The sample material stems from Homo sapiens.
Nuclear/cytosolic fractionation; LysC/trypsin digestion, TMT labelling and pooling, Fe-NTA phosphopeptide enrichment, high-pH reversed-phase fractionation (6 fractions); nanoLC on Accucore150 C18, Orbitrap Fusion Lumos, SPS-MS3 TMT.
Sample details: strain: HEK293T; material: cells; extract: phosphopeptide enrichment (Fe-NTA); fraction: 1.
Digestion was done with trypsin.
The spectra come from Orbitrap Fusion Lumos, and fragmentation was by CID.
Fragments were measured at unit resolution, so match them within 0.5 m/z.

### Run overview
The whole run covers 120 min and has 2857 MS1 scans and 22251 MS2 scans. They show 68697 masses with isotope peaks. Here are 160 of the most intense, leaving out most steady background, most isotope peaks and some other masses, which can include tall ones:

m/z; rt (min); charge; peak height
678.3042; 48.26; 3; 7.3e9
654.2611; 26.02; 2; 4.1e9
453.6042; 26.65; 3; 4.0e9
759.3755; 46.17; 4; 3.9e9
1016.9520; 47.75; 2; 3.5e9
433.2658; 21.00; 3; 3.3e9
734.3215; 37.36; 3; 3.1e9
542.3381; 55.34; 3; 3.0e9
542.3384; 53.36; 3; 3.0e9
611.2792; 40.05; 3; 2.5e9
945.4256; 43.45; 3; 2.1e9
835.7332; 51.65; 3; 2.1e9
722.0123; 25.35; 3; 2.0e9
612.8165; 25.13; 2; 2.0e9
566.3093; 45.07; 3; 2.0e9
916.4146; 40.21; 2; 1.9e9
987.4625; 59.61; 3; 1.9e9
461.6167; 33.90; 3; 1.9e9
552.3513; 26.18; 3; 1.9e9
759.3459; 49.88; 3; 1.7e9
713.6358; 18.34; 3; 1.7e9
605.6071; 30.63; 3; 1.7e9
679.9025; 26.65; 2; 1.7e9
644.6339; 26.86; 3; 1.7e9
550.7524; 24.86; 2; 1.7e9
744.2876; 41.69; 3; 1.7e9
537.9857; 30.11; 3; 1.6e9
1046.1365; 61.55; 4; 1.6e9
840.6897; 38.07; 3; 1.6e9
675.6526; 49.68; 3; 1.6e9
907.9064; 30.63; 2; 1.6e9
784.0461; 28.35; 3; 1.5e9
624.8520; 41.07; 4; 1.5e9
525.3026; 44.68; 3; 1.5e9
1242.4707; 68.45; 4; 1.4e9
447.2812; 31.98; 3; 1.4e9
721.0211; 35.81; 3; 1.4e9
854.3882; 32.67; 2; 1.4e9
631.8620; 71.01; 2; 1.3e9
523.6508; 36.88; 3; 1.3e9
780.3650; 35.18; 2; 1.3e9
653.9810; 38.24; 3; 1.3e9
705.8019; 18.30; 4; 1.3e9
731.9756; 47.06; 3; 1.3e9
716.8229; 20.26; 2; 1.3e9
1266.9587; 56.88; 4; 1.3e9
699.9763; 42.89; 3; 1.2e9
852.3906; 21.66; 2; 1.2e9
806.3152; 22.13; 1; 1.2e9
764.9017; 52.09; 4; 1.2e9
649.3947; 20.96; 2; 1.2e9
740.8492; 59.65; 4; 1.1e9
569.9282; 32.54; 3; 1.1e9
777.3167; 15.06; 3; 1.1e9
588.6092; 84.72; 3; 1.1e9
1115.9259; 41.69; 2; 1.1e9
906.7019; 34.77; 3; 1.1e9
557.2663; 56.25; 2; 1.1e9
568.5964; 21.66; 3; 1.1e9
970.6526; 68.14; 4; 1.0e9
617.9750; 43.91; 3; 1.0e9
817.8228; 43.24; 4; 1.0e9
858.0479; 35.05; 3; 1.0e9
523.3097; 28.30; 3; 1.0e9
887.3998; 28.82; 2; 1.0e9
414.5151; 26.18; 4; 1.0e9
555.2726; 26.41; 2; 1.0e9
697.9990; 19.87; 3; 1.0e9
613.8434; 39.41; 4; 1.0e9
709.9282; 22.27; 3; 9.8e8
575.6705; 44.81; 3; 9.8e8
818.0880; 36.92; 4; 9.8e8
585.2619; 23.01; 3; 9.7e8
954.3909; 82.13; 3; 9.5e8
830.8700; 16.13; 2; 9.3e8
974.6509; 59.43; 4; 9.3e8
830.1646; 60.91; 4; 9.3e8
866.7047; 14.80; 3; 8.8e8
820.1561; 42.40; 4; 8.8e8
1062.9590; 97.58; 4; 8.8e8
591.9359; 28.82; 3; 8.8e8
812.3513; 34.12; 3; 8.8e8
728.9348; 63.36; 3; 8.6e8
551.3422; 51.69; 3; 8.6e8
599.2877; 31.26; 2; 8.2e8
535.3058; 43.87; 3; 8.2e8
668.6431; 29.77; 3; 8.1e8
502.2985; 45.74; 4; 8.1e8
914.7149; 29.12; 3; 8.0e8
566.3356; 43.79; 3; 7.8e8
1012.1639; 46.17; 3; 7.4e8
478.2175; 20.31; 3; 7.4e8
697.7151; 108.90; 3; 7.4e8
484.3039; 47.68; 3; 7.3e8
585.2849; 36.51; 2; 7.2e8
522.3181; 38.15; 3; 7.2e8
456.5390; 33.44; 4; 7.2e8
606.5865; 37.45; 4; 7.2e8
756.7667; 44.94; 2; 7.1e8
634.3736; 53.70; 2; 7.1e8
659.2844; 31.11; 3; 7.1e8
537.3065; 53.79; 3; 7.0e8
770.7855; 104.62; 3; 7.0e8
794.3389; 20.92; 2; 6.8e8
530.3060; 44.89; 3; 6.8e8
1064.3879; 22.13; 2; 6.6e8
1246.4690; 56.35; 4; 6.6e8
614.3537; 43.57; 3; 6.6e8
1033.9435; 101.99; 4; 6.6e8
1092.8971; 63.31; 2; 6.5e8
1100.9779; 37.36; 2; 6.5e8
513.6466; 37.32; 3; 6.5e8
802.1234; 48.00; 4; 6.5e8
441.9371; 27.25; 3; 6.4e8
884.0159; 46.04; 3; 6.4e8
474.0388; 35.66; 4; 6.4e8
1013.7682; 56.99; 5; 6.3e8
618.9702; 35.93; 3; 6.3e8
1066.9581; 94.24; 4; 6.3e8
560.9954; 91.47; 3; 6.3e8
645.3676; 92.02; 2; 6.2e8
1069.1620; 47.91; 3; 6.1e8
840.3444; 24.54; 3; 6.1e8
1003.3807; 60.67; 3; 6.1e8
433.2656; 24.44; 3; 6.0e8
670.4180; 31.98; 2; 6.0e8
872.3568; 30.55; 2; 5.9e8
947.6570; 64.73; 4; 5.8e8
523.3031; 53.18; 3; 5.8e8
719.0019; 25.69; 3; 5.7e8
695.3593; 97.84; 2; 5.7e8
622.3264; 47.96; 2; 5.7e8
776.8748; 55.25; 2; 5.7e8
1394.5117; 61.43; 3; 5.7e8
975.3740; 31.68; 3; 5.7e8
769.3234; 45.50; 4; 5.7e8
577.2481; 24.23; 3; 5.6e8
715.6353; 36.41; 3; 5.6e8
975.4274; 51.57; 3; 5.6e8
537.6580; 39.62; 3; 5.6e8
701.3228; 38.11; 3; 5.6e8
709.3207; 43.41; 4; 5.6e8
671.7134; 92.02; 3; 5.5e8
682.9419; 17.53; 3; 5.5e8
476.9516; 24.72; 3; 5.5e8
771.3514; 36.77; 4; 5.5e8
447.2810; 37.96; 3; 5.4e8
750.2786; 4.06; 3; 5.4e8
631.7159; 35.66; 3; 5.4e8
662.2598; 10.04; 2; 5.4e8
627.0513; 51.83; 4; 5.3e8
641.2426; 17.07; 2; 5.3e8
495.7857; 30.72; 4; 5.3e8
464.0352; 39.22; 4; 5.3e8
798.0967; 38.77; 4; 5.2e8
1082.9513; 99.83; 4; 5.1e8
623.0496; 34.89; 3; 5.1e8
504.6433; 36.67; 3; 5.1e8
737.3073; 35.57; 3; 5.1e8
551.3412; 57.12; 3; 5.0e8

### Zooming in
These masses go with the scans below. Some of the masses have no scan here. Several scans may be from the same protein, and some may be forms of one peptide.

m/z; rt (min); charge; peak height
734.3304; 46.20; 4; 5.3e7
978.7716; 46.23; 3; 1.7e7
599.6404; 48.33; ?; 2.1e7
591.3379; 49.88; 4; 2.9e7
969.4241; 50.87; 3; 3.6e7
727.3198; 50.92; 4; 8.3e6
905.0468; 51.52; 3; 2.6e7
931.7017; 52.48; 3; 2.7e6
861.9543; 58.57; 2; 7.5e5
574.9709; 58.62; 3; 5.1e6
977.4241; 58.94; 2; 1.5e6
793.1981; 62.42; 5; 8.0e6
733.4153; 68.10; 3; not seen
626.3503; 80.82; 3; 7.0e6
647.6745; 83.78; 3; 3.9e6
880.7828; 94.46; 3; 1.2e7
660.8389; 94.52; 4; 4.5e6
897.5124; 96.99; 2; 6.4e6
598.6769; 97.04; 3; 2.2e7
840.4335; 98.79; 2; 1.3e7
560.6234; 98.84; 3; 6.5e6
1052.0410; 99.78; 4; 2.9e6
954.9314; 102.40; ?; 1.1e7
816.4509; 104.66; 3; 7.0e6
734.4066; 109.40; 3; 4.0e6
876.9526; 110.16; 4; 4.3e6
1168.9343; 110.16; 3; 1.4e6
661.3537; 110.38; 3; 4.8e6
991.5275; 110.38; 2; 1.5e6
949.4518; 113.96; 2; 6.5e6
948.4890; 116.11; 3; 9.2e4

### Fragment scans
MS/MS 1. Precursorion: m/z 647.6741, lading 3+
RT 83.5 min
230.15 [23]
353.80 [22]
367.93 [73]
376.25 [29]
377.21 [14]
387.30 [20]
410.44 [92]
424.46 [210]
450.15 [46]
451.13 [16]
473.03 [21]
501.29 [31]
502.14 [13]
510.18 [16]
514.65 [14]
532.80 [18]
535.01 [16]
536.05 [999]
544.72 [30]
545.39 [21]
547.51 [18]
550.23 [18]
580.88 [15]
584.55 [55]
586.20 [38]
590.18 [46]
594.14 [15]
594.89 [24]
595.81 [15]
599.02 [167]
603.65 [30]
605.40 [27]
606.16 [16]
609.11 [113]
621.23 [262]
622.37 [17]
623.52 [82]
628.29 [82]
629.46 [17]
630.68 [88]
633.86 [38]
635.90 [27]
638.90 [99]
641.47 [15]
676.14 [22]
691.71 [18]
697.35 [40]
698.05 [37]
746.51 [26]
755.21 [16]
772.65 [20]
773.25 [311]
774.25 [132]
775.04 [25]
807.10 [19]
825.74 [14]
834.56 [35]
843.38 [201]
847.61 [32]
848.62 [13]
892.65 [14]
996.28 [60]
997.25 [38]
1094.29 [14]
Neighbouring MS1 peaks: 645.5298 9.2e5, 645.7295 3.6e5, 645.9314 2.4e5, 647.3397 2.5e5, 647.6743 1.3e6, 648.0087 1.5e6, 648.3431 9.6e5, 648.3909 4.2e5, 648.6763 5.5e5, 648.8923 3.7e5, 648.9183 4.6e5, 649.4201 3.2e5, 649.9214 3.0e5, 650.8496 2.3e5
Explained peaks: b2 2+ at 367.93; y7 2+ at 387.30; b3 2+ at 424.46; b5 2+ at 501.29; b6-H3PO4 2+ at 536.05; b7-H3PO4 2+ at 584.55; y6 at 676.14; b9-H3PO4 2+ at 697.35; b9 2+ at 746.51; y7 at 773.25; y7 iso1 at 774.25; b3 at 847.61; b3 iso1 at 848.62; y10-H3PO4 at 996.28
Putative peptide: (+229.16)-FK(+229.16)IPGS(+79.97)PPESMGR, probability 80%

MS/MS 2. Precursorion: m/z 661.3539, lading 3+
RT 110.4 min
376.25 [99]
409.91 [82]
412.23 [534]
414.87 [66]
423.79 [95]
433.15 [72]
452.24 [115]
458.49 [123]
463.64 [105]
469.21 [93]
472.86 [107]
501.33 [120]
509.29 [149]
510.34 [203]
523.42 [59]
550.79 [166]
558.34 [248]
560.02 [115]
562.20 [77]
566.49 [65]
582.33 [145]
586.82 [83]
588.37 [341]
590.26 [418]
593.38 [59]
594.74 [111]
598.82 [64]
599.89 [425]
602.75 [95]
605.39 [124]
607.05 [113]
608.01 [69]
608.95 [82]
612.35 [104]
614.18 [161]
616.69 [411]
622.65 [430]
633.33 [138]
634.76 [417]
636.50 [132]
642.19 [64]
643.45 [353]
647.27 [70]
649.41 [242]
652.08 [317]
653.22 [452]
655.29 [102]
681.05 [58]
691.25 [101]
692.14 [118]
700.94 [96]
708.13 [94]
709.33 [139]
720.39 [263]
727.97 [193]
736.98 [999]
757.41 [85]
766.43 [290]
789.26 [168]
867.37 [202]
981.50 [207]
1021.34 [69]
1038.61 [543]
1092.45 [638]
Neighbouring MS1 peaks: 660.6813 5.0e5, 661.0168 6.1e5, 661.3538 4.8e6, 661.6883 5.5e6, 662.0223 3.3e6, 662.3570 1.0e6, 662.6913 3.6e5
Explained peaks: b2-H3PO4 at 412.23; b6-H3PO4 2+ at 423.79; b7-H3PO4 2+ or y3-NH3 at 452.24; y3 at 469.21; b6 2+ at 472.86; b7 2+ at 501.33; b3-H3PO4 or b8-H3PO4 2+ at 509.29; b2 at 510.34; b8 2+ at 558.34; b9-H3PO4 2+ at 560.02; y4 at 582.33; y10 2+ at 588.37; b9-H2O 2+ at 599.89; b9 2+ at 608.95; b10-H3PO4 2+ at 616.69; b11-H3PO4 2+ at 652.08; y5 at 653.22; b11 2+ at 700.94; b5-H3PO4 at 709.33; b4 at 720.39; y13 2+ at 736.98; b12 2+ at 757.41; y6 at 766.43; y7 at 867.37; y8 at 981.50; y9 at 1038.61
Putative peptide: (+229.16)-LS(+79.97)PISHGNTIALFFR, probability 99%

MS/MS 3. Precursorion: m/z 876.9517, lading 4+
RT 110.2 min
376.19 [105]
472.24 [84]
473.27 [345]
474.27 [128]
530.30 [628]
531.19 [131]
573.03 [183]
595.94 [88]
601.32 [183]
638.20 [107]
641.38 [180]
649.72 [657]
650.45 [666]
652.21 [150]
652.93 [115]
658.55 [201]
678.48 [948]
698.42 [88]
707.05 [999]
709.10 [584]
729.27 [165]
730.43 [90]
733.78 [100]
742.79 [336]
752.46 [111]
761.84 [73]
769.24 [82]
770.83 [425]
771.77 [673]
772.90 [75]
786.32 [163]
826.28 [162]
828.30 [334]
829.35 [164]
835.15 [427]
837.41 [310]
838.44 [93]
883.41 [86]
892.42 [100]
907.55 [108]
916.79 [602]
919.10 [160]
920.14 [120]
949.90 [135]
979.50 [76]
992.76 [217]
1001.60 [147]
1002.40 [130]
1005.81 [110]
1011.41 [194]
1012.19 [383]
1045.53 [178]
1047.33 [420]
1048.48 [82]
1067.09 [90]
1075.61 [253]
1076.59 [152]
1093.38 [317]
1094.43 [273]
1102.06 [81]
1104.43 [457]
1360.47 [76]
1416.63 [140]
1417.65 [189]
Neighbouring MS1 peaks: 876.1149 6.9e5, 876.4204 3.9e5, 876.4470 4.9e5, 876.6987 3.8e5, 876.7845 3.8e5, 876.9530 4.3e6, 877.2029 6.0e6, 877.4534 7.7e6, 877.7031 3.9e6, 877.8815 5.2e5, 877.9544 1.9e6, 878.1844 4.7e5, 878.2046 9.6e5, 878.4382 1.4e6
Explained peaks: y1 at 376.19; b2 at 472.24; y2 at 473.27; y2 iso1 at 474.27; y3 at 530.30; y3 iso1 at 531.19; b3 at 601.32; y4-NH3 at 641.38; y12 2+ at 649.72; y4 at 658.55; y13 2+ at 678.48; y14 2+ at 707.05; y5 or b4 at 729.27; y15 2+ at 742.79; y16-H2O 2+ at 761.84; y16 2+ at 770.83; y6 at 786.32; b5 at 828.30; b5 iso1 at 829.35; y17 2+ at 835.15; y18 2+ at 916.79; b6 at 979.50; y20 2+ at 1001.60; b16 2+ at 1011.41; y21 2+ at 1045.53; y9 or b17 2+ at 1047.33; b18 2+ at 1075.61; b7 at 1093.38; b7 iso1 at 1094.43; y22 2+ at 1102.06; b19 2+ at 1104.43; b25 2+ at 1360.47; b10 at 1416.63
Putative peptide: (+229.16)-ELEQVC(+47.98)NPIISGLYQGAGGPGPGGFGAQGPK(+229.16), probability 85%

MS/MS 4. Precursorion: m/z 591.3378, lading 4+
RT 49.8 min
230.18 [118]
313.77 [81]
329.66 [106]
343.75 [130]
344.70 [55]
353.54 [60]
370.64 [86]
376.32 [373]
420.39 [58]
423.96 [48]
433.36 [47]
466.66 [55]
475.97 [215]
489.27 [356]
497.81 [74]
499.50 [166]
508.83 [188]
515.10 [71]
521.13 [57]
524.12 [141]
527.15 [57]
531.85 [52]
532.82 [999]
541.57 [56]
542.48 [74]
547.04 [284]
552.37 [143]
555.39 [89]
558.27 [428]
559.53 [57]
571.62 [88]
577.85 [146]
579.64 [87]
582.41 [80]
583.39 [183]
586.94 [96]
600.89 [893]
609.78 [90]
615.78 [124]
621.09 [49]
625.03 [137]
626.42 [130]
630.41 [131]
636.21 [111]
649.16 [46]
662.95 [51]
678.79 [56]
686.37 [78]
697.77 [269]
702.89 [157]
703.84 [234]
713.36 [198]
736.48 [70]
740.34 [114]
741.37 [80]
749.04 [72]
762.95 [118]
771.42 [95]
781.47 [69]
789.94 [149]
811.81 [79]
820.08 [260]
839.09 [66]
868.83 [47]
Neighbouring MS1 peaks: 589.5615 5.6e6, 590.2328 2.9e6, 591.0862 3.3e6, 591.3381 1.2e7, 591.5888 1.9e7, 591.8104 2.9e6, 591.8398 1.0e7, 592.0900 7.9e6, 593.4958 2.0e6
Explained peaks: y3 2+ at 313.77; b2 2+ at 343.75; y1 at 376.32; y5 2+ at 420.39; y2 at 489.27; b6 2+ at 497.81; y7 2+ at 532.82; precursor-H2O 4+ at 586.94; b8-H3PO4 2+ at 600.89; y3 at 626.42; b2 at 686.37; y10 2+ or b10-H3PO4 2+ at 713.36; y4 at 740.34; b12-H3PO4 2+ at 820.08; y13 2+ at 839.09
Putative peptide: (+229.16)-VK(+229.16)PPGGHS(+79.97)PQVNHLK(+229.16), probability 99%

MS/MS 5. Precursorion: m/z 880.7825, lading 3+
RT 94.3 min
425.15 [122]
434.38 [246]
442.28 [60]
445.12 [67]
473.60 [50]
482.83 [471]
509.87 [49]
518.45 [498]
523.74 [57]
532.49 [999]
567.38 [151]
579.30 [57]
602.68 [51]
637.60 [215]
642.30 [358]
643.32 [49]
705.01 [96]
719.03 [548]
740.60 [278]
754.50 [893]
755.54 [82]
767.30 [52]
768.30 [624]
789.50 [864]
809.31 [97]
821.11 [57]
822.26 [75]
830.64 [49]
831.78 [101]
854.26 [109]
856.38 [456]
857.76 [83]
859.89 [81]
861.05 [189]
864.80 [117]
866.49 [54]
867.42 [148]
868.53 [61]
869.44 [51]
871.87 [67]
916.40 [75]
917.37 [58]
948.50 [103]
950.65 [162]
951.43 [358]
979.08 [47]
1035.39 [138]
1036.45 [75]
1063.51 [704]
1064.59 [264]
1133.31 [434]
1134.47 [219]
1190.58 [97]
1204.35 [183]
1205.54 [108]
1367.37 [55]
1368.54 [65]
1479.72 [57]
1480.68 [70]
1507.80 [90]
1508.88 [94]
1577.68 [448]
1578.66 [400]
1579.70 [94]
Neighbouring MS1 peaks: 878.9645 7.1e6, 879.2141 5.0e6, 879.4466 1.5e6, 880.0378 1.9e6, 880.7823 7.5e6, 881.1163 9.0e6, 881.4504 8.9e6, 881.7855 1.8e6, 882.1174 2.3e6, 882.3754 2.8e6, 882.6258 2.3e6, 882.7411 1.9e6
Explained peaks: b6 2+ at 434.38; b2 at 442.28; b7 2+ at 482.83; y10-H3PO4 2+ or y9 2+ at 518.45; b8 2+ at 532.49; y10 2+ at 567.38; b3 at 579.30; y11 2+ at 602.68; b10 2+ at 637.60; y6 at 642.30; y6 iso1 at 643.32; b11 2+ at 719.03; y14-H3PO4 2+ or y13 2+ at 740.60; b12 2+ at 754.50; y14 2+ at 789.50; y7 at 809.31; b14 2+ at 859.89; b6 at 867.42; b6 iso1 at 868.53; b15 2+ at 916.40; b16-H3PO4 2+ at 951.43; y18-H2O 2+ at 979.08; y10-H3PO4 at 1035.39; b8 at 1063.51; b8 iso1 at 1064.59; y10 at 1133.31; y10 iso1 at 1134.47; b20 2+ at 1190.58; y11 at 1204.35; y11 iso1 at 1205.54; y14-H3PO4 at 1479.72; y13 at 1480.68; b12 at 1507.80; b12 iso1 at 1508.88; y14 at 1577.68; y14 iso1 at 1578.66
Putative peptide: (+229.16)-VLHSSNPVPLYAPNLS(+79.97)PPADSR, probability 99%

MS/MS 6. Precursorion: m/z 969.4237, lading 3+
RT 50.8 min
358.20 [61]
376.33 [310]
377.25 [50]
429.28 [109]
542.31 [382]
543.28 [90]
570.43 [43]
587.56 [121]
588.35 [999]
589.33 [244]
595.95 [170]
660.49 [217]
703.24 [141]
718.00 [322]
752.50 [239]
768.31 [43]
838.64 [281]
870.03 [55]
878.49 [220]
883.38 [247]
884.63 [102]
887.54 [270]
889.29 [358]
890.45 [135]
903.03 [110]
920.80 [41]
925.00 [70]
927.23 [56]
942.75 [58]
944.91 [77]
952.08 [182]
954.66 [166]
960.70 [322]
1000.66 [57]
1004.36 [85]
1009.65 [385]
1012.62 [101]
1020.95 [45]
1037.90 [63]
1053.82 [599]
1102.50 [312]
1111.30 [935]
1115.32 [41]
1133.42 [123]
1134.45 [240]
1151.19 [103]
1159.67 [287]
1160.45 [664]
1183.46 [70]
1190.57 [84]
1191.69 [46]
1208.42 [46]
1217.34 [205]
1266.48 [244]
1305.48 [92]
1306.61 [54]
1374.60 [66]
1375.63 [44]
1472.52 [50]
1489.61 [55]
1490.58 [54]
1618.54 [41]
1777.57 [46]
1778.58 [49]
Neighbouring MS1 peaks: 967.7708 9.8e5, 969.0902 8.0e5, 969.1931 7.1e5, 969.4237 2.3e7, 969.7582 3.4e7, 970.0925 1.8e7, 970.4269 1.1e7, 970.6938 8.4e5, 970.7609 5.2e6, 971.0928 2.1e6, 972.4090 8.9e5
Explained peaks: b1 at 358.20; y1 at 376.33; y1 iso1 at 377.25; b2 at 429.28; b3 at 542.31; b3 iso1 at 543.28; y3-H2O at 570.43; y3 at 588.35; y3 iso1 at 589.33; b9 2+ at 595.95; b10 2+ at 660.49; y4 at 703.24; b11 2+ at 718.00; b12-H3PO4 2+ at 752.50; b5 at 768.31; b14-H3PO4 2+ at 838.64; y14-H3PO4 2+ or b14-H2O 2+ at 878.49; b6 at 883.38; b14 2+ at 887.54; y6 at 889.29; y6 iso1 at 890.45; b15-H3PO4 2+ at 903.03; y14 2+ at 927.23; b15 2+ at 952.08; b7 at 954.66; b16-H3PO4 2+ at 960.70; y7 at 1004.36; b16 2+ at 1009.65; y16 2+ at 1012.62; y17-H3PO4 2+ at 1020.95; b17 2+ at 1037.90; b18-H3PO4 2+ or b8 at 1053.82; b18 2+ at 1102.50; b19-H3PO4 2+ at 1111.30; y8 at 1133.42; y18 2+ at 1134.45; b19-H2O 2+ at 1151.19; b20-H3PO4 2+ at 1159.67; b19 2+ at 1160.45; y19 2+ at 1183.46; b9 at 1190.57; b9 iso1 at 1191.69; b20 2+ at 1208.42; b21-H3PO4 2+ at 1217.34; y10 at 1305.48; y10 iso1 at 1306.61; y11-H3PO4 at 1374.60; y11-H3PO4 iso1 at 1375.63; y11 at 1472.52; y12-H3PO4 at 1489.61; y12-H3PO4 iso1 at 1490.58; y13-H3PO4 at 1618.54
Putative peptide: (+229.16)-QAIPEDAVHEDS(+79.97)GDEDGEDPDK(+229.16), probability 99%

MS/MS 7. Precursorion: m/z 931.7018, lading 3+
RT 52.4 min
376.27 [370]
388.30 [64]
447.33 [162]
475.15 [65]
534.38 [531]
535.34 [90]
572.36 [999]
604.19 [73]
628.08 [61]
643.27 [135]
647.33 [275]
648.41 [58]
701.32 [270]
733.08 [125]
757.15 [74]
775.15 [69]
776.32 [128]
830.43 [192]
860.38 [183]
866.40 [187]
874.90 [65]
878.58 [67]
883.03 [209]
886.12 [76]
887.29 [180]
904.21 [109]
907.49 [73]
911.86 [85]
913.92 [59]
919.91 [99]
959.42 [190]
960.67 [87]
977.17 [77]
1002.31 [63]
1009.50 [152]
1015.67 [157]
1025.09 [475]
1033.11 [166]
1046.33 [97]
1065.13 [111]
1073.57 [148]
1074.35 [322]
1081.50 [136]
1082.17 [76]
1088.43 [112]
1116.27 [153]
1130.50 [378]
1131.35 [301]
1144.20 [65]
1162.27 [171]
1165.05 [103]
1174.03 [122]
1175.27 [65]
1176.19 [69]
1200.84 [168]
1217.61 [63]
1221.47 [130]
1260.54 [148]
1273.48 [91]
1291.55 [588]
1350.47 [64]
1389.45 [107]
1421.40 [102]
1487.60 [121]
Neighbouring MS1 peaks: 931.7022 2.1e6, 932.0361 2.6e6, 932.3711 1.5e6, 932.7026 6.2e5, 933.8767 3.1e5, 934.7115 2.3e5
Explained peaks: y1 at 376.27; y2 at 447.33; y3 at 534.38; y3 iso1 at 535.34; y4 at 647.33; y4 iso1 at 648.41; b6 at 860.38; b15-H3PO4 2+ at 960.67; b15 2+ at 1009.50; b16-H3PO4 2+ at 1025.09; b8 at 1046.33; b17-H3PO4 2+ at 1081.50; b17 2+ at 1130.50; b18-H2O 2+ at 1165.05; b18 2+ at 1174.03; y8 at 1221.47
Putative peptide: (+229.16)-AGEEDEGEEDS(+79.97)DS(+79.97)DYEISAK(+229.16), probability 55%; or (+229.16)-AGEEDEGEEDS(+79.97)DSDY(+79.97)EISAK(+229.16), probability 25%; or (+229.16)-AGEEDEGEEDSDS(+79.97)DY(+79.97)EISAK(+229.16), probability 5%

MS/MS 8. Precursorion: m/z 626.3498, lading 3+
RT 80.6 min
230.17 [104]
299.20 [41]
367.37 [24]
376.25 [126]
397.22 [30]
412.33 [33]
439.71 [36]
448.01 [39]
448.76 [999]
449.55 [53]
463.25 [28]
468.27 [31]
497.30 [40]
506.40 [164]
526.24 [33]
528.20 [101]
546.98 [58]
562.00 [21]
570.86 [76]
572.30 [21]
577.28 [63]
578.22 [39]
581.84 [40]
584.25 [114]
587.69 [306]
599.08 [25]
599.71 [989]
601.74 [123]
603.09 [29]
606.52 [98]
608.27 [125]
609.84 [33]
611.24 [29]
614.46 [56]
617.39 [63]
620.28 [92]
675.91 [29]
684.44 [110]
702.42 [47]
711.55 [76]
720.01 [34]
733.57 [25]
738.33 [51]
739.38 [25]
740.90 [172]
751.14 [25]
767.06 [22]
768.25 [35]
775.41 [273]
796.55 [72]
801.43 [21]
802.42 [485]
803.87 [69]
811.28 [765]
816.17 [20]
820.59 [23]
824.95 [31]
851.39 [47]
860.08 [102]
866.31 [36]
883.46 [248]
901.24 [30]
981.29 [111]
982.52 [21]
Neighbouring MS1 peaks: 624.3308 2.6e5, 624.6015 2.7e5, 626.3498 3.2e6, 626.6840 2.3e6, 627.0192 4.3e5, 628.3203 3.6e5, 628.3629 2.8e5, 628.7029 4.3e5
Explained peaks: y1 at 376.25; b1 at 397.22; b2-H3PO4 at 412.33; y3 2+ at 448.76; y4 2+ at 506.40; b3-H3PO4 at 526.24; y5 2+ at 570.86; y7 2+ at 684.44; b8-H3PO4 2+ at 702.42; y2 at 733.57; y8 2+ at 740.90; b5 at 866.31; b6-H3PO4 at 883.46; b6 at 981.29
Putative peptide: (+229.16)-S(+79.97)LNLEDYK(+229.16)K(+229.16), probability 99%

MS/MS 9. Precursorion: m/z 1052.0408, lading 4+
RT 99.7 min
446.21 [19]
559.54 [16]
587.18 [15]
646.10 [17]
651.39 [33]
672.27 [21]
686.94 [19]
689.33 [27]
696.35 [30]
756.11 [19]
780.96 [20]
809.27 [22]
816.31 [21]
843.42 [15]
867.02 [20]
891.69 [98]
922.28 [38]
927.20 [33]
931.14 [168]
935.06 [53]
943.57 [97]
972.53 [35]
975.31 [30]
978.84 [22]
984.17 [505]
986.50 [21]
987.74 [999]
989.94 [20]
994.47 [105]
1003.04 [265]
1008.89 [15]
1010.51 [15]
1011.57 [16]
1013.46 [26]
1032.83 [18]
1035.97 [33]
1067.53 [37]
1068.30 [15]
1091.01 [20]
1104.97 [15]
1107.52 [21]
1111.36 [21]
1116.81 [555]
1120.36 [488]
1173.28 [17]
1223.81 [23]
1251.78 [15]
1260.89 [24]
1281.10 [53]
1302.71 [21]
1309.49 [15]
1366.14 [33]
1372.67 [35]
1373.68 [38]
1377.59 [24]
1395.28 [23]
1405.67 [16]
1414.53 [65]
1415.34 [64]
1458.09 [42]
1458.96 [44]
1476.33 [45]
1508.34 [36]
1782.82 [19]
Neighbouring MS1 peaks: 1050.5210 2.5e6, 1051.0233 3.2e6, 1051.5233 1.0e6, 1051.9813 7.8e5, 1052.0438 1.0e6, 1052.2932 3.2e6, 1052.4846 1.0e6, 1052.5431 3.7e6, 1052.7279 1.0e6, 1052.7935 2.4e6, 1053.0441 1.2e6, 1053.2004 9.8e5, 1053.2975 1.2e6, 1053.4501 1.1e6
Explained peaks: y6 at 696.35; b13 2+ at 780.96; y7 at 809.27; y8-NH3 at 891.69; b16 2+ at 931.14; y18-H3PO4 2+ at 935.06; y18 2+ at 984.17; b17 2+ at 987.74; y21-H3PO4 2+ at 1067.53; y21 2+ at 1116.81; b20 2+ at 1120.36; b23 2+ at 1260.89; y27-H3PO4 2+ at 1366.14
Putative peptide: (+229.16)-TAVVQTTPPHDLAATQIPPAPPSPSIQGQS(+79.97)VLSYSPSR, probability 35%; or (+229.16)-TAVVQTTPPHDLAATQIPPAPPS(+79.97)PSIQGQSVLSYSPSR, probability 25%; or (+229.16)-TAVVQTTPPHDLAATQIPPAPPSPS(+79.97)IQGQSVLSYSPSR, probability 10%; or (+229.16)-TAVVQTTPPHDLAATQIPPAPPSPSIQGQSVLSY(+79.97)SPSR, probability 5%

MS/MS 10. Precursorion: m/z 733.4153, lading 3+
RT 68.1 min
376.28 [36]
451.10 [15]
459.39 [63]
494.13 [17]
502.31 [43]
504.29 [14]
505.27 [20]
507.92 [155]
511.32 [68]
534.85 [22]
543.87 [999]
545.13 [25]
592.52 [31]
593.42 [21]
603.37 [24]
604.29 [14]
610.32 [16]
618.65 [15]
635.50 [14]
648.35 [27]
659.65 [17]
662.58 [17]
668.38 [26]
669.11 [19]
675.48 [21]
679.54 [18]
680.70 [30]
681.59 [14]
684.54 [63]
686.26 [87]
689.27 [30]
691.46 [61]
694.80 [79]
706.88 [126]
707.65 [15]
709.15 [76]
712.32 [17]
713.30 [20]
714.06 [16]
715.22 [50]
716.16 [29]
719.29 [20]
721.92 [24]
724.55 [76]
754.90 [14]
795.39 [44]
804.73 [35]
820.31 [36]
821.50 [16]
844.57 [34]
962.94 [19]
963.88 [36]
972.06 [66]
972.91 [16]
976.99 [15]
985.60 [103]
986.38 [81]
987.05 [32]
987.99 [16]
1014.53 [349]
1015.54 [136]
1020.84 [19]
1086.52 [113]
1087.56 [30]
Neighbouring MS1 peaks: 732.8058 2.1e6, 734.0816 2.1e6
Explained peaks: y9 2+ at 459.39; b4 2+ at 502.31; y10 2+ at 507.92; y5 at 511.32; b5-H3PO4 2+ at 543.87; b8-H3PO4 2+ at 689.27; y8 at 820.31; y8 iso1 at 821.50; b4-H2O at 985.60; y10 at 1014.53; y10 iso1 at 1015.54; b5-H3PO4 at 1086.52; b5-H3PO4 iso1 at 1087.56
Putative peptide: (+229.16)-MRK(+229.16)ET(+79.97)PPPLVPPAAR, probability 99%

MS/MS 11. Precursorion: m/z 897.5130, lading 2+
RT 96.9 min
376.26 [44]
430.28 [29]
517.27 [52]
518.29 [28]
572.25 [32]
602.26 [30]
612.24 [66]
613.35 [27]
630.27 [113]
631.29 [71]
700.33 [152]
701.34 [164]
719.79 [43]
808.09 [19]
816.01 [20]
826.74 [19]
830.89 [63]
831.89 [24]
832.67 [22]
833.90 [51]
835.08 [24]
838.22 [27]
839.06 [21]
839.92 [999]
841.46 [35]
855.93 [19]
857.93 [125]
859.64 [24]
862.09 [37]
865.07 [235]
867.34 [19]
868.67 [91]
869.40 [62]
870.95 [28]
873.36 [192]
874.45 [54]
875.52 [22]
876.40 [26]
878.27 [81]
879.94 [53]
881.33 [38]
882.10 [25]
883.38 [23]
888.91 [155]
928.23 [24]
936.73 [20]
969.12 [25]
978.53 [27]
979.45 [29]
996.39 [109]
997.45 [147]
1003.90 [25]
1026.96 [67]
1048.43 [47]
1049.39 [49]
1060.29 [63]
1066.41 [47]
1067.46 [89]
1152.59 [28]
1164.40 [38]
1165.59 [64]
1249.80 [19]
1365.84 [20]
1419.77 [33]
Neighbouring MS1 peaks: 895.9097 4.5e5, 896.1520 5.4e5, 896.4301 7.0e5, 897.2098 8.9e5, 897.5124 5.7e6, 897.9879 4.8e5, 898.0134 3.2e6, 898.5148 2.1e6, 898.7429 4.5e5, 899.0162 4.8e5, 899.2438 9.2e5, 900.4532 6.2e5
Explained peaks: y1 at 376.26; b2 at 430.28; b3 at 517.27; a4 at 602.26; b4-H2O at 612.24; b4-H2O iso1 at 613.35; b4 at 630.27; y4 at 700.33; y5 at 867.34; b8-H3PO4 at 996.39; y7-H2O at 1049.39; y7 at 1067.46; y8 at 1164.40; y11-H3PO4 at 1365.84
Putative peptide: (+229.16)-TVSLPLSS(+79.97)PNIK(+229.16), probability 95%

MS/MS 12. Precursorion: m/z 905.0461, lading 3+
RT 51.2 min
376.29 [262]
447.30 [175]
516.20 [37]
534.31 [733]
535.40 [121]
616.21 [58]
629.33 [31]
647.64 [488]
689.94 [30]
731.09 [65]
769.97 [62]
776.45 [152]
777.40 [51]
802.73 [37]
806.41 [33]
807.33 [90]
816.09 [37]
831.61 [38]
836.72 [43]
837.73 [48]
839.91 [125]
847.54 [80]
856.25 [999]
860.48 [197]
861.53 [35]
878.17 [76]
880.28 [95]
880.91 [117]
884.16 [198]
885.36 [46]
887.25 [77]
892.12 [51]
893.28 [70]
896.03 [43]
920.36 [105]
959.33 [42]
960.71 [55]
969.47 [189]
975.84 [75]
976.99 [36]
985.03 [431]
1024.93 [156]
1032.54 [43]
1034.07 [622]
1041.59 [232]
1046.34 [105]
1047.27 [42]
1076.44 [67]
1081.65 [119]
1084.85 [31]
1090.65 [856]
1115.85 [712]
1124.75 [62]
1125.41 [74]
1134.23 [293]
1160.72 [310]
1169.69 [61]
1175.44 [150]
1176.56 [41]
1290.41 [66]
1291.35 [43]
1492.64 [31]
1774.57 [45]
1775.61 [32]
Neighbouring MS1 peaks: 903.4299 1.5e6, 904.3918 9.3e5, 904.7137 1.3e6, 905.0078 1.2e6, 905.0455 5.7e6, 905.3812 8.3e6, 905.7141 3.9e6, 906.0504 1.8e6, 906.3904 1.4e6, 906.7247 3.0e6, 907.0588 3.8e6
Explained peaks: y1 at 376.29; y2 at 447.30; y3 at 534.31; y3 iso1 at 535.40; b4 at 616.21; y4-H2O at 629.33; y4 at 647.64; y11 2+ at 769.97; y5 at 776.45; y5 iso1 at 777.40; b6 at 860.48; b6 iso1 at 861.53; b15-H3PO4 2+ at 920.36; b15 2+ at 969.47; b16-H3PO4 2+ at 985.03; b16-H2O 2+ at 1024.93; b16 2+ at 1034.07; b17-H3PO4 2+ at 1041.59; b8 at 1046.34; b8 iso1 at 1047.27; b17-H2O 2+ at 1081.65; b18-H3PO4 2+ at 1084.85; b17 2+ at 1090.65; b18 2+ at 1134.23; b19-H2O 2+ at 1160.72; b9 at 1175.44; b9 iso1 at 1176.56; b10 at 1290.41; b10 iso1 at 1291.35; b12 at 1492.64; b14 at 1774.57; b14 iso1 at 1775.61
Putative peptide: (+229.16)-AGEEDEGEEDSDS(+79.97)DYEISAK(+229.16), probability 70%; or (+229.16)-AGEEDEGEEDS(+79.97)DSDYEISAK(+229.16), probability 25%

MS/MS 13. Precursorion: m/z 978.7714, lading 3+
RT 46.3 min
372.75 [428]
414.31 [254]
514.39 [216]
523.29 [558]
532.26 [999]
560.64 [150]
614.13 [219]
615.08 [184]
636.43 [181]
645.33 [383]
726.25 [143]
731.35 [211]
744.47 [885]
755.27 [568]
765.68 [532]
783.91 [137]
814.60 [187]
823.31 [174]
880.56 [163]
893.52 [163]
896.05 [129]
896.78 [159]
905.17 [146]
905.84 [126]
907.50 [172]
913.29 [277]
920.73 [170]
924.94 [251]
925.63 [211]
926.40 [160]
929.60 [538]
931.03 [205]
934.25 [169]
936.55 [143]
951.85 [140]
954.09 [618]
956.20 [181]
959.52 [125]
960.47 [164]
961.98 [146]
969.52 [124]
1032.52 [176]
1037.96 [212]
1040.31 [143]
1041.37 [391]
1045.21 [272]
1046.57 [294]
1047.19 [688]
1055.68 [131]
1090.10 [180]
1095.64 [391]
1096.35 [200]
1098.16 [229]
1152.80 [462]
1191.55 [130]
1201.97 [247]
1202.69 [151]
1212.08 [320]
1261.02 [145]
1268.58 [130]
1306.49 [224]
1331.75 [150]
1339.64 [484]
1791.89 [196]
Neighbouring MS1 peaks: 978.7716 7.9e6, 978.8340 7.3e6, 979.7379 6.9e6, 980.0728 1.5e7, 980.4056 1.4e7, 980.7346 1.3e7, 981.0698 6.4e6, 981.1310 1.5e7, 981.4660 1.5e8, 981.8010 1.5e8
Explained peaks: y4 2+ at 372.75; b2 at 414.31; y7 2+ at 523.29; y2 at 532.26; y9 2+ at 645.33; y4-H2O at 726.25; y11 2+ at 731.35; y4 at 744.47; b5 at 755.27; b12 2+ or y18 3+ at 765.68; y12 2+ or b13-H2O 2+ at 814.60; b13 2+ or y13-H3PO4 2+ at 823.31; b15-H3PO4 2+ at 896.78; b7-H2O at 907.50; b21 3+ at 920.73; b16-H3PO4 2+ at 924.94; b15-H2O 2+ or y14 2+ at 936.55; y15-H3PO4 2+ at 956.20; y17-H3PO4 2+ at 1041.37; y7 at 1045.21; b18-H3PO4 2+ at 1047.19; b18 2+ at 1096.35; b20-H3PO4 2+ at 1152.80; b9 at 1191.55; b20 2+ at 1201.97; y20-H3PO4 2+ or y19 2+ at 1212.08; y20 2+ at 1261.02; y21-H3PO4 2+ at 1268.58; b10 at 1306.49; b21-H3PO4 2+ at 1331.75
Putative peptide: (+229.16)-AIPEDAVHEDS(+79.97)GDEDGEDPDK(+229.16)R, probability 99%

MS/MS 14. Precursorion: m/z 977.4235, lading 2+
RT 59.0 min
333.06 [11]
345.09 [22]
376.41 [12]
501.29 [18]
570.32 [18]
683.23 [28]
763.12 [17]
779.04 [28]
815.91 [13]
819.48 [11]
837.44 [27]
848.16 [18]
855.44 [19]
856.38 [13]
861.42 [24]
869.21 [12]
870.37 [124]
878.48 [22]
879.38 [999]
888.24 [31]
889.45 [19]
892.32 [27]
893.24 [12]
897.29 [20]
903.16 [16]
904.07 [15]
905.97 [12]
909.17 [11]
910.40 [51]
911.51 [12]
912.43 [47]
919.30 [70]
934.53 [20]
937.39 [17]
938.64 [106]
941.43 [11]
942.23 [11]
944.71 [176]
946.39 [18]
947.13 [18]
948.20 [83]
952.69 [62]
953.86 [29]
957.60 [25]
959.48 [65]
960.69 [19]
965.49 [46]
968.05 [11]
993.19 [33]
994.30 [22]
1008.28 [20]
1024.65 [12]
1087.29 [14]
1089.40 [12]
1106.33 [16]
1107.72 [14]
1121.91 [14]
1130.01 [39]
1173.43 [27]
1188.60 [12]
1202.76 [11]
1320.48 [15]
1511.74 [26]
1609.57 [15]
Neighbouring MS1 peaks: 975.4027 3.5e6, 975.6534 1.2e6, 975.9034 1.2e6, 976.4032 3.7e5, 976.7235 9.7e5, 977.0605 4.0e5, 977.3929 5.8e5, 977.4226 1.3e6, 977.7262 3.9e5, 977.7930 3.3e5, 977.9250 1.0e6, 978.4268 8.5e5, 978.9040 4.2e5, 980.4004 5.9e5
Explained peaks: b1 at 345.09; b4-H3PO4 at 570.32; b5-H3PO4 at 683.23; y7 at 779.04; b7-NH3 at 892.32; b7-NH3 iso1 at 893.24; b8-H3PO4 at 910.40; b8-H3PO4 iso1 at 911.51; y11 at 1173.43; y12-H3PO4 at 1188.60; y15-H3PO4 at 1511.74
Putative peptide: (+229.16)-DGVS(+79.97)LGAVS(+79.97)STEEASR, probability 45%; or (+229.16)-DGVS(+79.97)LGAVSS(+79.97)TEEASR, probability 20%; or (+229.16)-DGVS(+79.97)LGAVSST(+79.97)EEASR, probability 15%; or (+229.16)-DGVS(+79.97)LGAVSSTEEAS(+79.97)R, probability 10%

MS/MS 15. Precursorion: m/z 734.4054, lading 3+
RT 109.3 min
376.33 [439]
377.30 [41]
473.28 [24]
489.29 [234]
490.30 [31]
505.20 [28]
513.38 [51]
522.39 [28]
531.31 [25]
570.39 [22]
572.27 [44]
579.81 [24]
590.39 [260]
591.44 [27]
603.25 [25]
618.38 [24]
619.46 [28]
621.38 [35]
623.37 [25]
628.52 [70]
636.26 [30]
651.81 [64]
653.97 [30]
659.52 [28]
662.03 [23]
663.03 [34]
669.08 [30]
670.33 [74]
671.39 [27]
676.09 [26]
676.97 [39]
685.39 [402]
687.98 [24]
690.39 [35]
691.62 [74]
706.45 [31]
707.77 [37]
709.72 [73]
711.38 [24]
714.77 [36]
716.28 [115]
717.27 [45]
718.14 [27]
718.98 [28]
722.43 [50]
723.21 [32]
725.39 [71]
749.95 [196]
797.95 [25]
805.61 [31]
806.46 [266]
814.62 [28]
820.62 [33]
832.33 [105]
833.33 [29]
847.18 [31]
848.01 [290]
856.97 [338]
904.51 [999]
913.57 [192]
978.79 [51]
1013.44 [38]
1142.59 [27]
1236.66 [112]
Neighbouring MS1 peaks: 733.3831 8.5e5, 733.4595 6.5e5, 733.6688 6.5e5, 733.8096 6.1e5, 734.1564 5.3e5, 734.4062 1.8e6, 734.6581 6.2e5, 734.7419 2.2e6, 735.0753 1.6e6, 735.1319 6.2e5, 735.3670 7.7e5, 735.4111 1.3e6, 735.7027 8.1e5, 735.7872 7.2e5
Explained peaks: y1 at 376.33; y1 iso1 at 377.30; y2 at 489.29; y2 iso1 at 490.30; b3 at 531.31; b9-H3PO4 2+ at 579.81; y3 at 590.39; y3 iso1 at 591.44; b4 at 618.38; b10 2+ at 685.39; b11 2+ at 749.95; b12 2+ at 806.46; y5 at 832.33; y5 iso1 at 833.33; b13-H2O 2+ at 848.01; b13 2+ at 856.97; b14-H2O 2+ at 904.51; b14 2+ at 913.57; b7 at 1013.44; b8 at 1142.59
Putative peptide: (+229.16)-LSTSTT(+79.97)IENIEITIK(+229.16), probability 50%; or (+229.16)-LSTST(+79.97)TIENIEITIK(+229.16), probability 35%; or (+229.16)-LSTS(+79.97)TTIENIEITIK(+229.16), probability 5%

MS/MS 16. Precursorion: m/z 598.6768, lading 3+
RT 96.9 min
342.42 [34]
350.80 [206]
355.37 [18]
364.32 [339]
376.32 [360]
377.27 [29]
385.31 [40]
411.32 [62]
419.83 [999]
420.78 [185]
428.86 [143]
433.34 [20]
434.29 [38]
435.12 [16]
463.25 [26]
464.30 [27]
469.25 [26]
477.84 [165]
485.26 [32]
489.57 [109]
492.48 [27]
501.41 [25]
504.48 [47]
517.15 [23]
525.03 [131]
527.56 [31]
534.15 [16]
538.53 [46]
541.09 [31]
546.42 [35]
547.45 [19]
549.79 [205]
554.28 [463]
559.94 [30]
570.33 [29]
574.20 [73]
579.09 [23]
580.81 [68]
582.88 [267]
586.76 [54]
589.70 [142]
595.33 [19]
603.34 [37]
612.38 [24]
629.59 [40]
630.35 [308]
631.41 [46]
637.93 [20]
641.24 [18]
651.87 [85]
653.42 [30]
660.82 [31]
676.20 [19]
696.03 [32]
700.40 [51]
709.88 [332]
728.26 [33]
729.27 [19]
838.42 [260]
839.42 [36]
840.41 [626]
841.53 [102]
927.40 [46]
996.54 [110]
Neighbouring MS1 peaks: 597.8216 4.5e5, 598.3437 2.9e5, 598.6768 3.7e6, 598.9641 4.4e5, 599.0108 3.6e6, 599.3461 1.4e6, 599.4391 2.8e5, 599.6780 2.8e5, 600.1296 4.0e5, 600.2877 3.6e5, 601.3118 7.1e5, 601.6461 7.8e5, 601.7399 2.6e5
Same neutral mass as scan 11, in a different charge state and at about the same time. Recurring here: that scan's b3, b4, y1 and y4.
Explained peaks: y4 2+ at 350.80; b5 2+ at 364.32; y1 at 376.32; y1 iso1 at 377.27; y5-H3PO4 2+ at 385.31; y6-H3PO4 2+ at 428.86; b7 2+ at 464.30; y6 2+ at 477.84; y7-H3PO4 2+ at 485.26; b3 at 517.15; y8 2+ at 582.88; y3 at 603.34; b4-H2O at 612.38; b4 at 630.35; b4 iso1 at 631.41; b10 2+ at 653.42; b11-H3PO4 2+ at 660.82; y4 at 700.40; b11 2+ at 709.88; b6 at 840.41; b6 iso1 at 841.53; b7 at 927.40; b8-H3PO4 at 996.54
Putative peptide: (+229.16)-TVSLPLSS(+79.97)PNIK(+229.16), probability 99%

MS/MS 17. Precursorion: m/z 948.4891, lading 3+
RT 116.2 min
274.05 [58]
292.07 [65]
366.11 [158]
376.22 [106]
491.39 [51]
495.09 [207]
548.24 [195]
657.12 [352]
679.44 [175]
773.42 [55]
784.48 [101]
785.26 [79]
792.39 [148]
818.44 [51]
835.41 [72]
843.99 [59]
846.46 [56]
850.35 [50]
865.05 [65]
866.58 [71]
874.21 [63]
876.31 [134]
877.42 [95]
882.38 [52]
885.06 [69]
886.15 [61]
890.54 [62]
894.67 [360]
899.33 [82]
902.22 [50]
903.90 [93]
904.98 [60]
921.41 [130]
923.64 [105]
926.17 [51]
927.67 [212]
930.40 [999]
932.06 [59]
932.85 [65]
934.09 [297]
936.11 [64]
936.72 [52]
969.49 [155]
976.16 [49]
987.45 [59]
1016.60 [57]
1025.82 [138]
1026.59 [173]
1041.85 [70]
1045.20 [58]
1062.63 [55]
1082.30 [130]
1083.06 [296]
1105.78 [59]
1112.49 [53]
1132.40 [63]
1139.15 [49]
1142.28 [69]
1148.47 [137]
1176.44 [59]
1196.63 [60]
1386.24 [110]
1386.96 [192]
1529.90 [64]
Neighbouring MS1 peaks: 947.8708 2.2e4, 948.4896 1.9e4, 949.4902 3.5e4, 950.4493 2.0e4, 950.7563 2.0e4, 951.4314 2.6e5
Explained peaks: y1 at 376.22; y2 at 491.39; y3 at 548.24; y4 at 679.44; y5 at 792.39; y15 2+ at 894.67; b16 2+ at 934.09; b17 2+ at 969.49; b18 2+ at 1025.82; b19 2+ at 1082.30; b20-H2O 2+ at 1139.15; b20 2+ at 1148.47; b21 2+ at 1176.44
Putative peptide: (+229.16)-SINPDEAVAY(+79.97)GAAVQAAILMGDK(+229.16) with an M+1 precursor, probability 60%; or (+229.16)-S(+79.97)INPDEAVAYGAAVQAAILMGDK(+229.16) with an M+1 precursor, probability 25%

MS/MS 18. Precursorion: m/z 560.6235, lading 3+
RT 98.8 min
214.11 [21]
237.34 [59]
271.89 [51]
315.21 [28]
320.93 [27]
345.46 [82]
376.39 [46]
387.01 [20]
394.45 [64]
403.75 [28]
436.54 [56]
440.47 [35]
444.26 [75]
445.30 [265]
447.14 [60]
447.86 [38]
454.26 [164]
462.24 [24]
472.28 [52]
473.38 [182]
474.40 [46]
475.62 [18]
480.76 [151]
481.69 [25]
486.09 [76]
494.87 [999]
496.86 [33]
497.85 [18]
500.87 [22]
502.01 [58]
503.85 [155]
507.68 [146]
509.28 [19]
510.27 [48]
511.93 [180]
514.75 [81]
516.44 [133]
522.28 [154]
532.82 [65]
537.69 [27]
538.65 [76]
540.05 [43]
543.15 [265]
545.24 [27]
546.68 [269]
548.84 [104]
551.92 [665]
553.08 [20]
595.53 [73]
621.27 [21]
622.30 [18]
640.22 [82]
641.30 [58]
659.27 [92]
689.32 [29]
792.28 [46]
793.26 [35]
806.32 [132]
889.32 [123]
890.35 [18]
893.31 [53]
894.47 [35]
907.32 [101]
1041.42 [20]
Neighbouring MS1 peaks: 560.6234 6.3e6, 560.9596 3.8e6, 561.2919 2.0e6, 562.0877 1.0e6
Explained peaks: y3-H3PO4 2+ at 271.89; y4-H3PO4 2+ at 345.46; y1 at 376.39; y2 at 473.38; y6 2+ at 502.01; b7-H2O 2+ at 511.93; b3 at 621.27; y3 at 640.22; y4-H3PO4 at 689.32; b5 at 792.28
Putative peptide: (+229.16)-PFFGNTFS(+79.97)PK(+229.16), probability 90%

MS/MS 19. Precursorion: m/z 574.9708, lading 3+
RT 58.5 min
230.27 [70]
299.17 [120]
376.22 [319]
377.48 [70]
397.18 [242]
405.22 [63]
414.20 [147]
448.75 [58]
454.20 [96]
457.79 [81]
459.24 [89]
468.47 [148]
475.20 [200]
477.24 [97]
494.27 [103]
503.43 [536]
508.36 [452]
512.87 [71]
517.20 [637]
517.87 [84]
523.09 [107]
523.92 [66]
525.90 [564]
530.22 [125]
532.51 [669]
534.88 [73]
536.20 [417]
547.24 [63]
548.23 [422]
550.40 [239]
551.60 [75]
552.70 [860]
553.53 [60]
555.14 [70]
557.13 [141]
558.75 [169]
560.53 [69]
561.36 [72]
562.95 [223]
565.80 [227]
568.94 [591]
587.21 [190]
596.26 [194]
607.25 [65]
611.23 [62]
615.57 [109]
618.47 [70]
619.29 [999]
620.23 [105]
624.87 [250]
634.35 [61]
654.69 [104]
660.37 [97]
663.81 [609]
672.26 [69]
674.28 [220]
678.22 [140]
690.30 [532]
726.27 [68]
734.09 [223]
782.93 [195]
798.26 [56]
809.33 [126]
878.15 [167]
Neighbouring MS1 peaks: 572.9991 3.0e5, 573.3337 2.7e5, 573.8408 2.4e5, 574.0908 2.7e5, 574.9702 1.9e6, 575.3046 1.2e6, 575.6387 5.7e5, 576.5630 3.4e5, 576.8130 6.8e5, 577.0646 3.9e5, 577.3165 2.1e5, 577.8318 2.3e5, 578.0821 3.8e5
Explained peaks: y1 at 376.22; b1 at 397.18; y6 2+ at 414.20; y7 2+ at 457.79; b7-H3PO4 2+ at 468.47; y2 at 475.20; b2 at 494.27; b7-H2O 2+ at 508.36; b7 2+ at 517.20; y8 2+ at 523.09; y3 at 532.51; b9-H3PO4 2+ at 547.24; b8 2+ at 552.70; y9 2+ at 558.75; precursor-H2O 3+ at 568.94; b9-H2O 2+ at 587.21; b9 2+ at 596.26; b3 at 607.25; y10 2+ at 615.57; y4 at 619.29; y4 iso1 at 620.23; b10 2+ at 624.87; y11 2+ at 663.81; b11 2+ at 674.28; b4 at 678.22; y5 at 690.30; b6-H3PO4 at 798.26; b5 at 809.33
Putative peptide: (+229.16)-S(+79.97)PLAMSHASGVK(+229.16), probability 99%

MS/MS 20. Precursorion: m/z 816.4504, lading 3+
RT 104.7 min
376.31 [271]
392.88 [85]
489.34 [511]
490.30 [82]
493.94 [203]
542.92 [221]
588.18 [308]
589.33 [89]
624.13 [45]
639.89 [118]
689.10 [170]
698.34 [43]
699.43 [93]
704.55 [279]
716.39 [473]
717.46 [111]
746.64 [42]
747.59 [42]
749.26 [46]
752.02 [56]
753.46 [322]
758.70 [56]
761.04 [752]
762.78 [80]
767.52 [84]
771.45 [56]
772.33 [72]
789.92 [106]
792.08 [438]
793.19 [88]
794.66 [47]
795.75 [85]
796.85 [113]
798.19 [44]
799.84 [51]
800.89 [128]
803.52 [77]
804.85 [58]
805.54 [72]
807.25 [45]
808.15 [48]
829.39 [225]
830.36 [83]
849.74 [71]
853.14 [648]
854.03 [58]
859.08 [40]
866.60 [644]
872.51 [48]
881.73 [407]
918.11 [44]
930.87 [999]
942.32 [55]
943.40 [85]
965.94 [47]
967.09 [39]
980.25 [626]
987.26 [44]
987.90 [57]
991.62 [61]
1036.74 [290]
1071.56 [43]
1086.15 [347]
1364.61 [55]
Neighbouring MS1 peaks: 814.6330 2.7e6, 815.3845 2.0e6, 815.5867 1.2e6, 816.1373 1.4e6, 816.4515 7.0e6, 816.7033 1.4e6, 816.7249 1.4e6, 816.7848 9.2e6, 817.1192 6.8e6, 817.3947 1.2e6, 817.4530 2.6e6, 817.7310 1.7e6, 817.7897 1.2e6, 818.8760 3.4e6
Explained peaks: y1 at 376.31; b3-H3PO4 2+ at 392.88; y2 at 489.34; y2 iso1 at 490.30; b5-H3PO4 2+ at 493.94; b5 2+ at 542.92; y3 at 588.18; y3 iso1 at 589.33; b7-H3PO4 2+ at 639.89; b7 2+ at 689.10; y4-NH3 at 699.43; b8-H3PO4 2+ at 704.55; y4 at 716.39; y4 iso1 at 717.46; b8 2+ at 753.46; b9-H3PO4 2+ at 761.04; b9-H2O 2+ at 800.89; y5 at 829.39; y5 iso1 at 830.36; b10 2+ at 866.60; b11-H3PO4 2+ at 881.73; b12 2+ at 980.25; b13 2+ at 1036.74; y7 at 1071.56
Putative peptide: (+229.16)-K(+229.16)QS(+79.97)SDYEELIQVLK(+229.16), probability 70%; or (+229.16)-K(+229.16)QSS(+79.97)DYEELIQVLK(+229.16), probability 30%

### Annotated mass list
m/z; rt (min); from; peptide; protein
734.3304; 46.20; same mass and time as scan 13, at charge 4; (+229.16)-AIPEDAVHEDS(+79.97)GDEDGEDPDK(+229.16)R; HDAC2
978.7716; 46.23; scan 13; (+229.16)-AIPEDAVHEDS(+79.97)GDEDGEDPDK(+229.16)R; HDAC2
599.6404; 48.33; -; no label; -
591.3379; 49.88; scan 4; (+229.16)-VK(+229.16)PPGGHS(+79.97)PQVNHLK(+229.16); ZNF592
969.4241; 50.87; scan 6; (+229.16)-QAIPEDAVHEDS(+79.97)GDEDGEDPDK(+229.16); HDAC2
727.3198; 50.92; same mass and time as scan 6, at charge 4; (+229.16)-QAIPEDAVHEDS(+79.97)GDEDGEDPDK(+229.16); HDAC2
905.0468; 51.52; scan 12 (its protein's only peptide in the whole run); (+229.16)-AGEEDEGEEDSDS(+79.97)DYEISAK(+229.16) (site uncertain); NBAS (rests on one peptide)
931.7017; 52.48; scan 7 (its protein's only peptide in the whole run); (+229.16)-AGEEDEGEEDS(+79.97)DS(+79.97)DYEISAK(+229.16) (site uncertain); NBAS (rests on one peptide)
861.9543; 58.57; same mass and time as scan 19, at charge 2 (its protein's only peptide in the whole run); (+229.16)-S(+79.97)PLAMSHASGVK(+229.16); KNOP1 (rests on one peptide)
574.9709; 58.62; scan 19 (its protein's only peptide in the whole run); (+229.16)-S(+79.97)PLAMSHASGVK(+229.16); KNOP1 (rests on one peptide)
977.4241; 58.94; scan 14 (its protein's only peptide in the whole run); (+229.16)-DGVS(+79.97)LGAVS(+79.97)STEEASR (site uncertain); SMIM1 (rests on one peptide)
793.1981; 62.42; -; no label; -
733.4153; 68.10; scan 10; (+229.16)-MRK(+229.16)ET(+79.97)PPPLVPPAAR; WDR77
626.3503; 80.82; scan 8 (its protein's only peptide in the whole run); (+229.16)-S(+79.97)LNLEDYK(+229.16)K(+229.16); RTF1 (rests on one peptide)
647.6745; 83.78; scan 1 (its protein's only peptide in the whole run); (+229.16)-FK(+229.16)IPGS(+79.97)PPESMGR (uncertain); GDI2, if the peptide is right (rests on one peptide)
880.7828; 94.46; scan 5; (+229.16)-VLHSSNPVPLYAPNLS(+79.97)PPADSR; ZNF592
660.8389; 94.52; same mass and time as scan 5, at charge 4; (+229.16)-VLHSSNPVPLYAPNLS(+79.97)PPADSR; ZNF592
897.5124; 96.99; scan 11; (+229.16)-TVSLPLSS(+79.97)PNIK(+229.16); ANKHD1
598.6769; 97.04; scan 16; (+229.16)-TVSLPLSS(+79.97)PNIK(+229.16); ANKHD1
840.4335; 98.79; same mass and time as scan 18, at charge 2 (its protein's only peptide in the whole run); (+229.16)-PFFGNTFS(+79.97)PK(+229.16); CBY1 (rests on one peptide)
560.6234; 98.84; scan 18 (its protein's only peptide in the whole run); (+229.16)-PFFGNTFS(+79.97)PK(+229.16); CBY1 (rests on one peptide)
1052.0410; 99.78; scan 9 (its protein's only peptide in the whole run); (+229.16)-TAVVQTTPPHDLAATQIPPAPPSPSIQGQS(+79.97)VLSYSPSR (only a guess); TMEM209, if the peptide is right (rests on one peptide)
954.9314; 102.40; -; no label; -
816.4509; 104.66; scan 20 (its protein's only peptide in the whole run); (+229.16)-K(+229.16)QS(+79.97)SDYEELIQVLK(+229.16) (site uncertain); CDK5RAP2 (rests on one peptide)
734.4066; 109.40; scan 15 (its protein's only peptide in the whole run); (+229.16)-LSTSTT(+79.97)IENIEITIK(+229.16) (site uncertain); ADD3 (rests on one peptide)
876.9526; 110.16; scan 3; (+229.16)-ELEQVC(+47.98)NPIISGLYQGAGGPGPGGFGAQGPK(+229.16); HSPA1A
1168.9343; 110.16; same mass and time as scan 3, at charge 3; (+229.16)-ELEQVC(+47.98)NPIISGLYQGAGGPGPGGFGAQGPK(+229.16); HSPA1A
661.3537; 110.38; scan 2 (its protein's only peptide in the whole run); (+229.16)-LS(+79.97)PISHGNTIALFFR; TCF25 (rests on one peptide)
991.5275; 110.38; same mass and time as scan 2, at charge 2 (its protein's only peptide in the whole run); (+229.16)-LS(+79.97)PISHGNTIALFFR; TCF25 (rests on one peptide)
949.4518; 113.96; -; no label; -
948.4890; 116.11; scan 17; (+229.16)-SINPDEAVAY(+79.97)GAAVQAAILMGDK(+229.16) with an M+1 precursor (site uncertain); HSPA1A (or a close relative)

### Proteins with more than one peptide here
- Scans 3 and 17: 2 peptides of Heat shock 70 kDa protein 1A (HSPA1A, P0DMV8). These scans cover residues 362-384 and 598-628 of its 641 residues. 1 of the peptides could also come from a close relative.
- Scans 4 and 5: 2 peptides of Zinc finger protein 592 (ZNF592, Q92610). These scans cover residues 558-579 and 1082-1096 of its 1267 residues.
- Scans 6 and 13: 2 peptides of Histone deacetylase 2 (HDAC2, Q92769). These scans cover residues 383-405 of its 488 residues.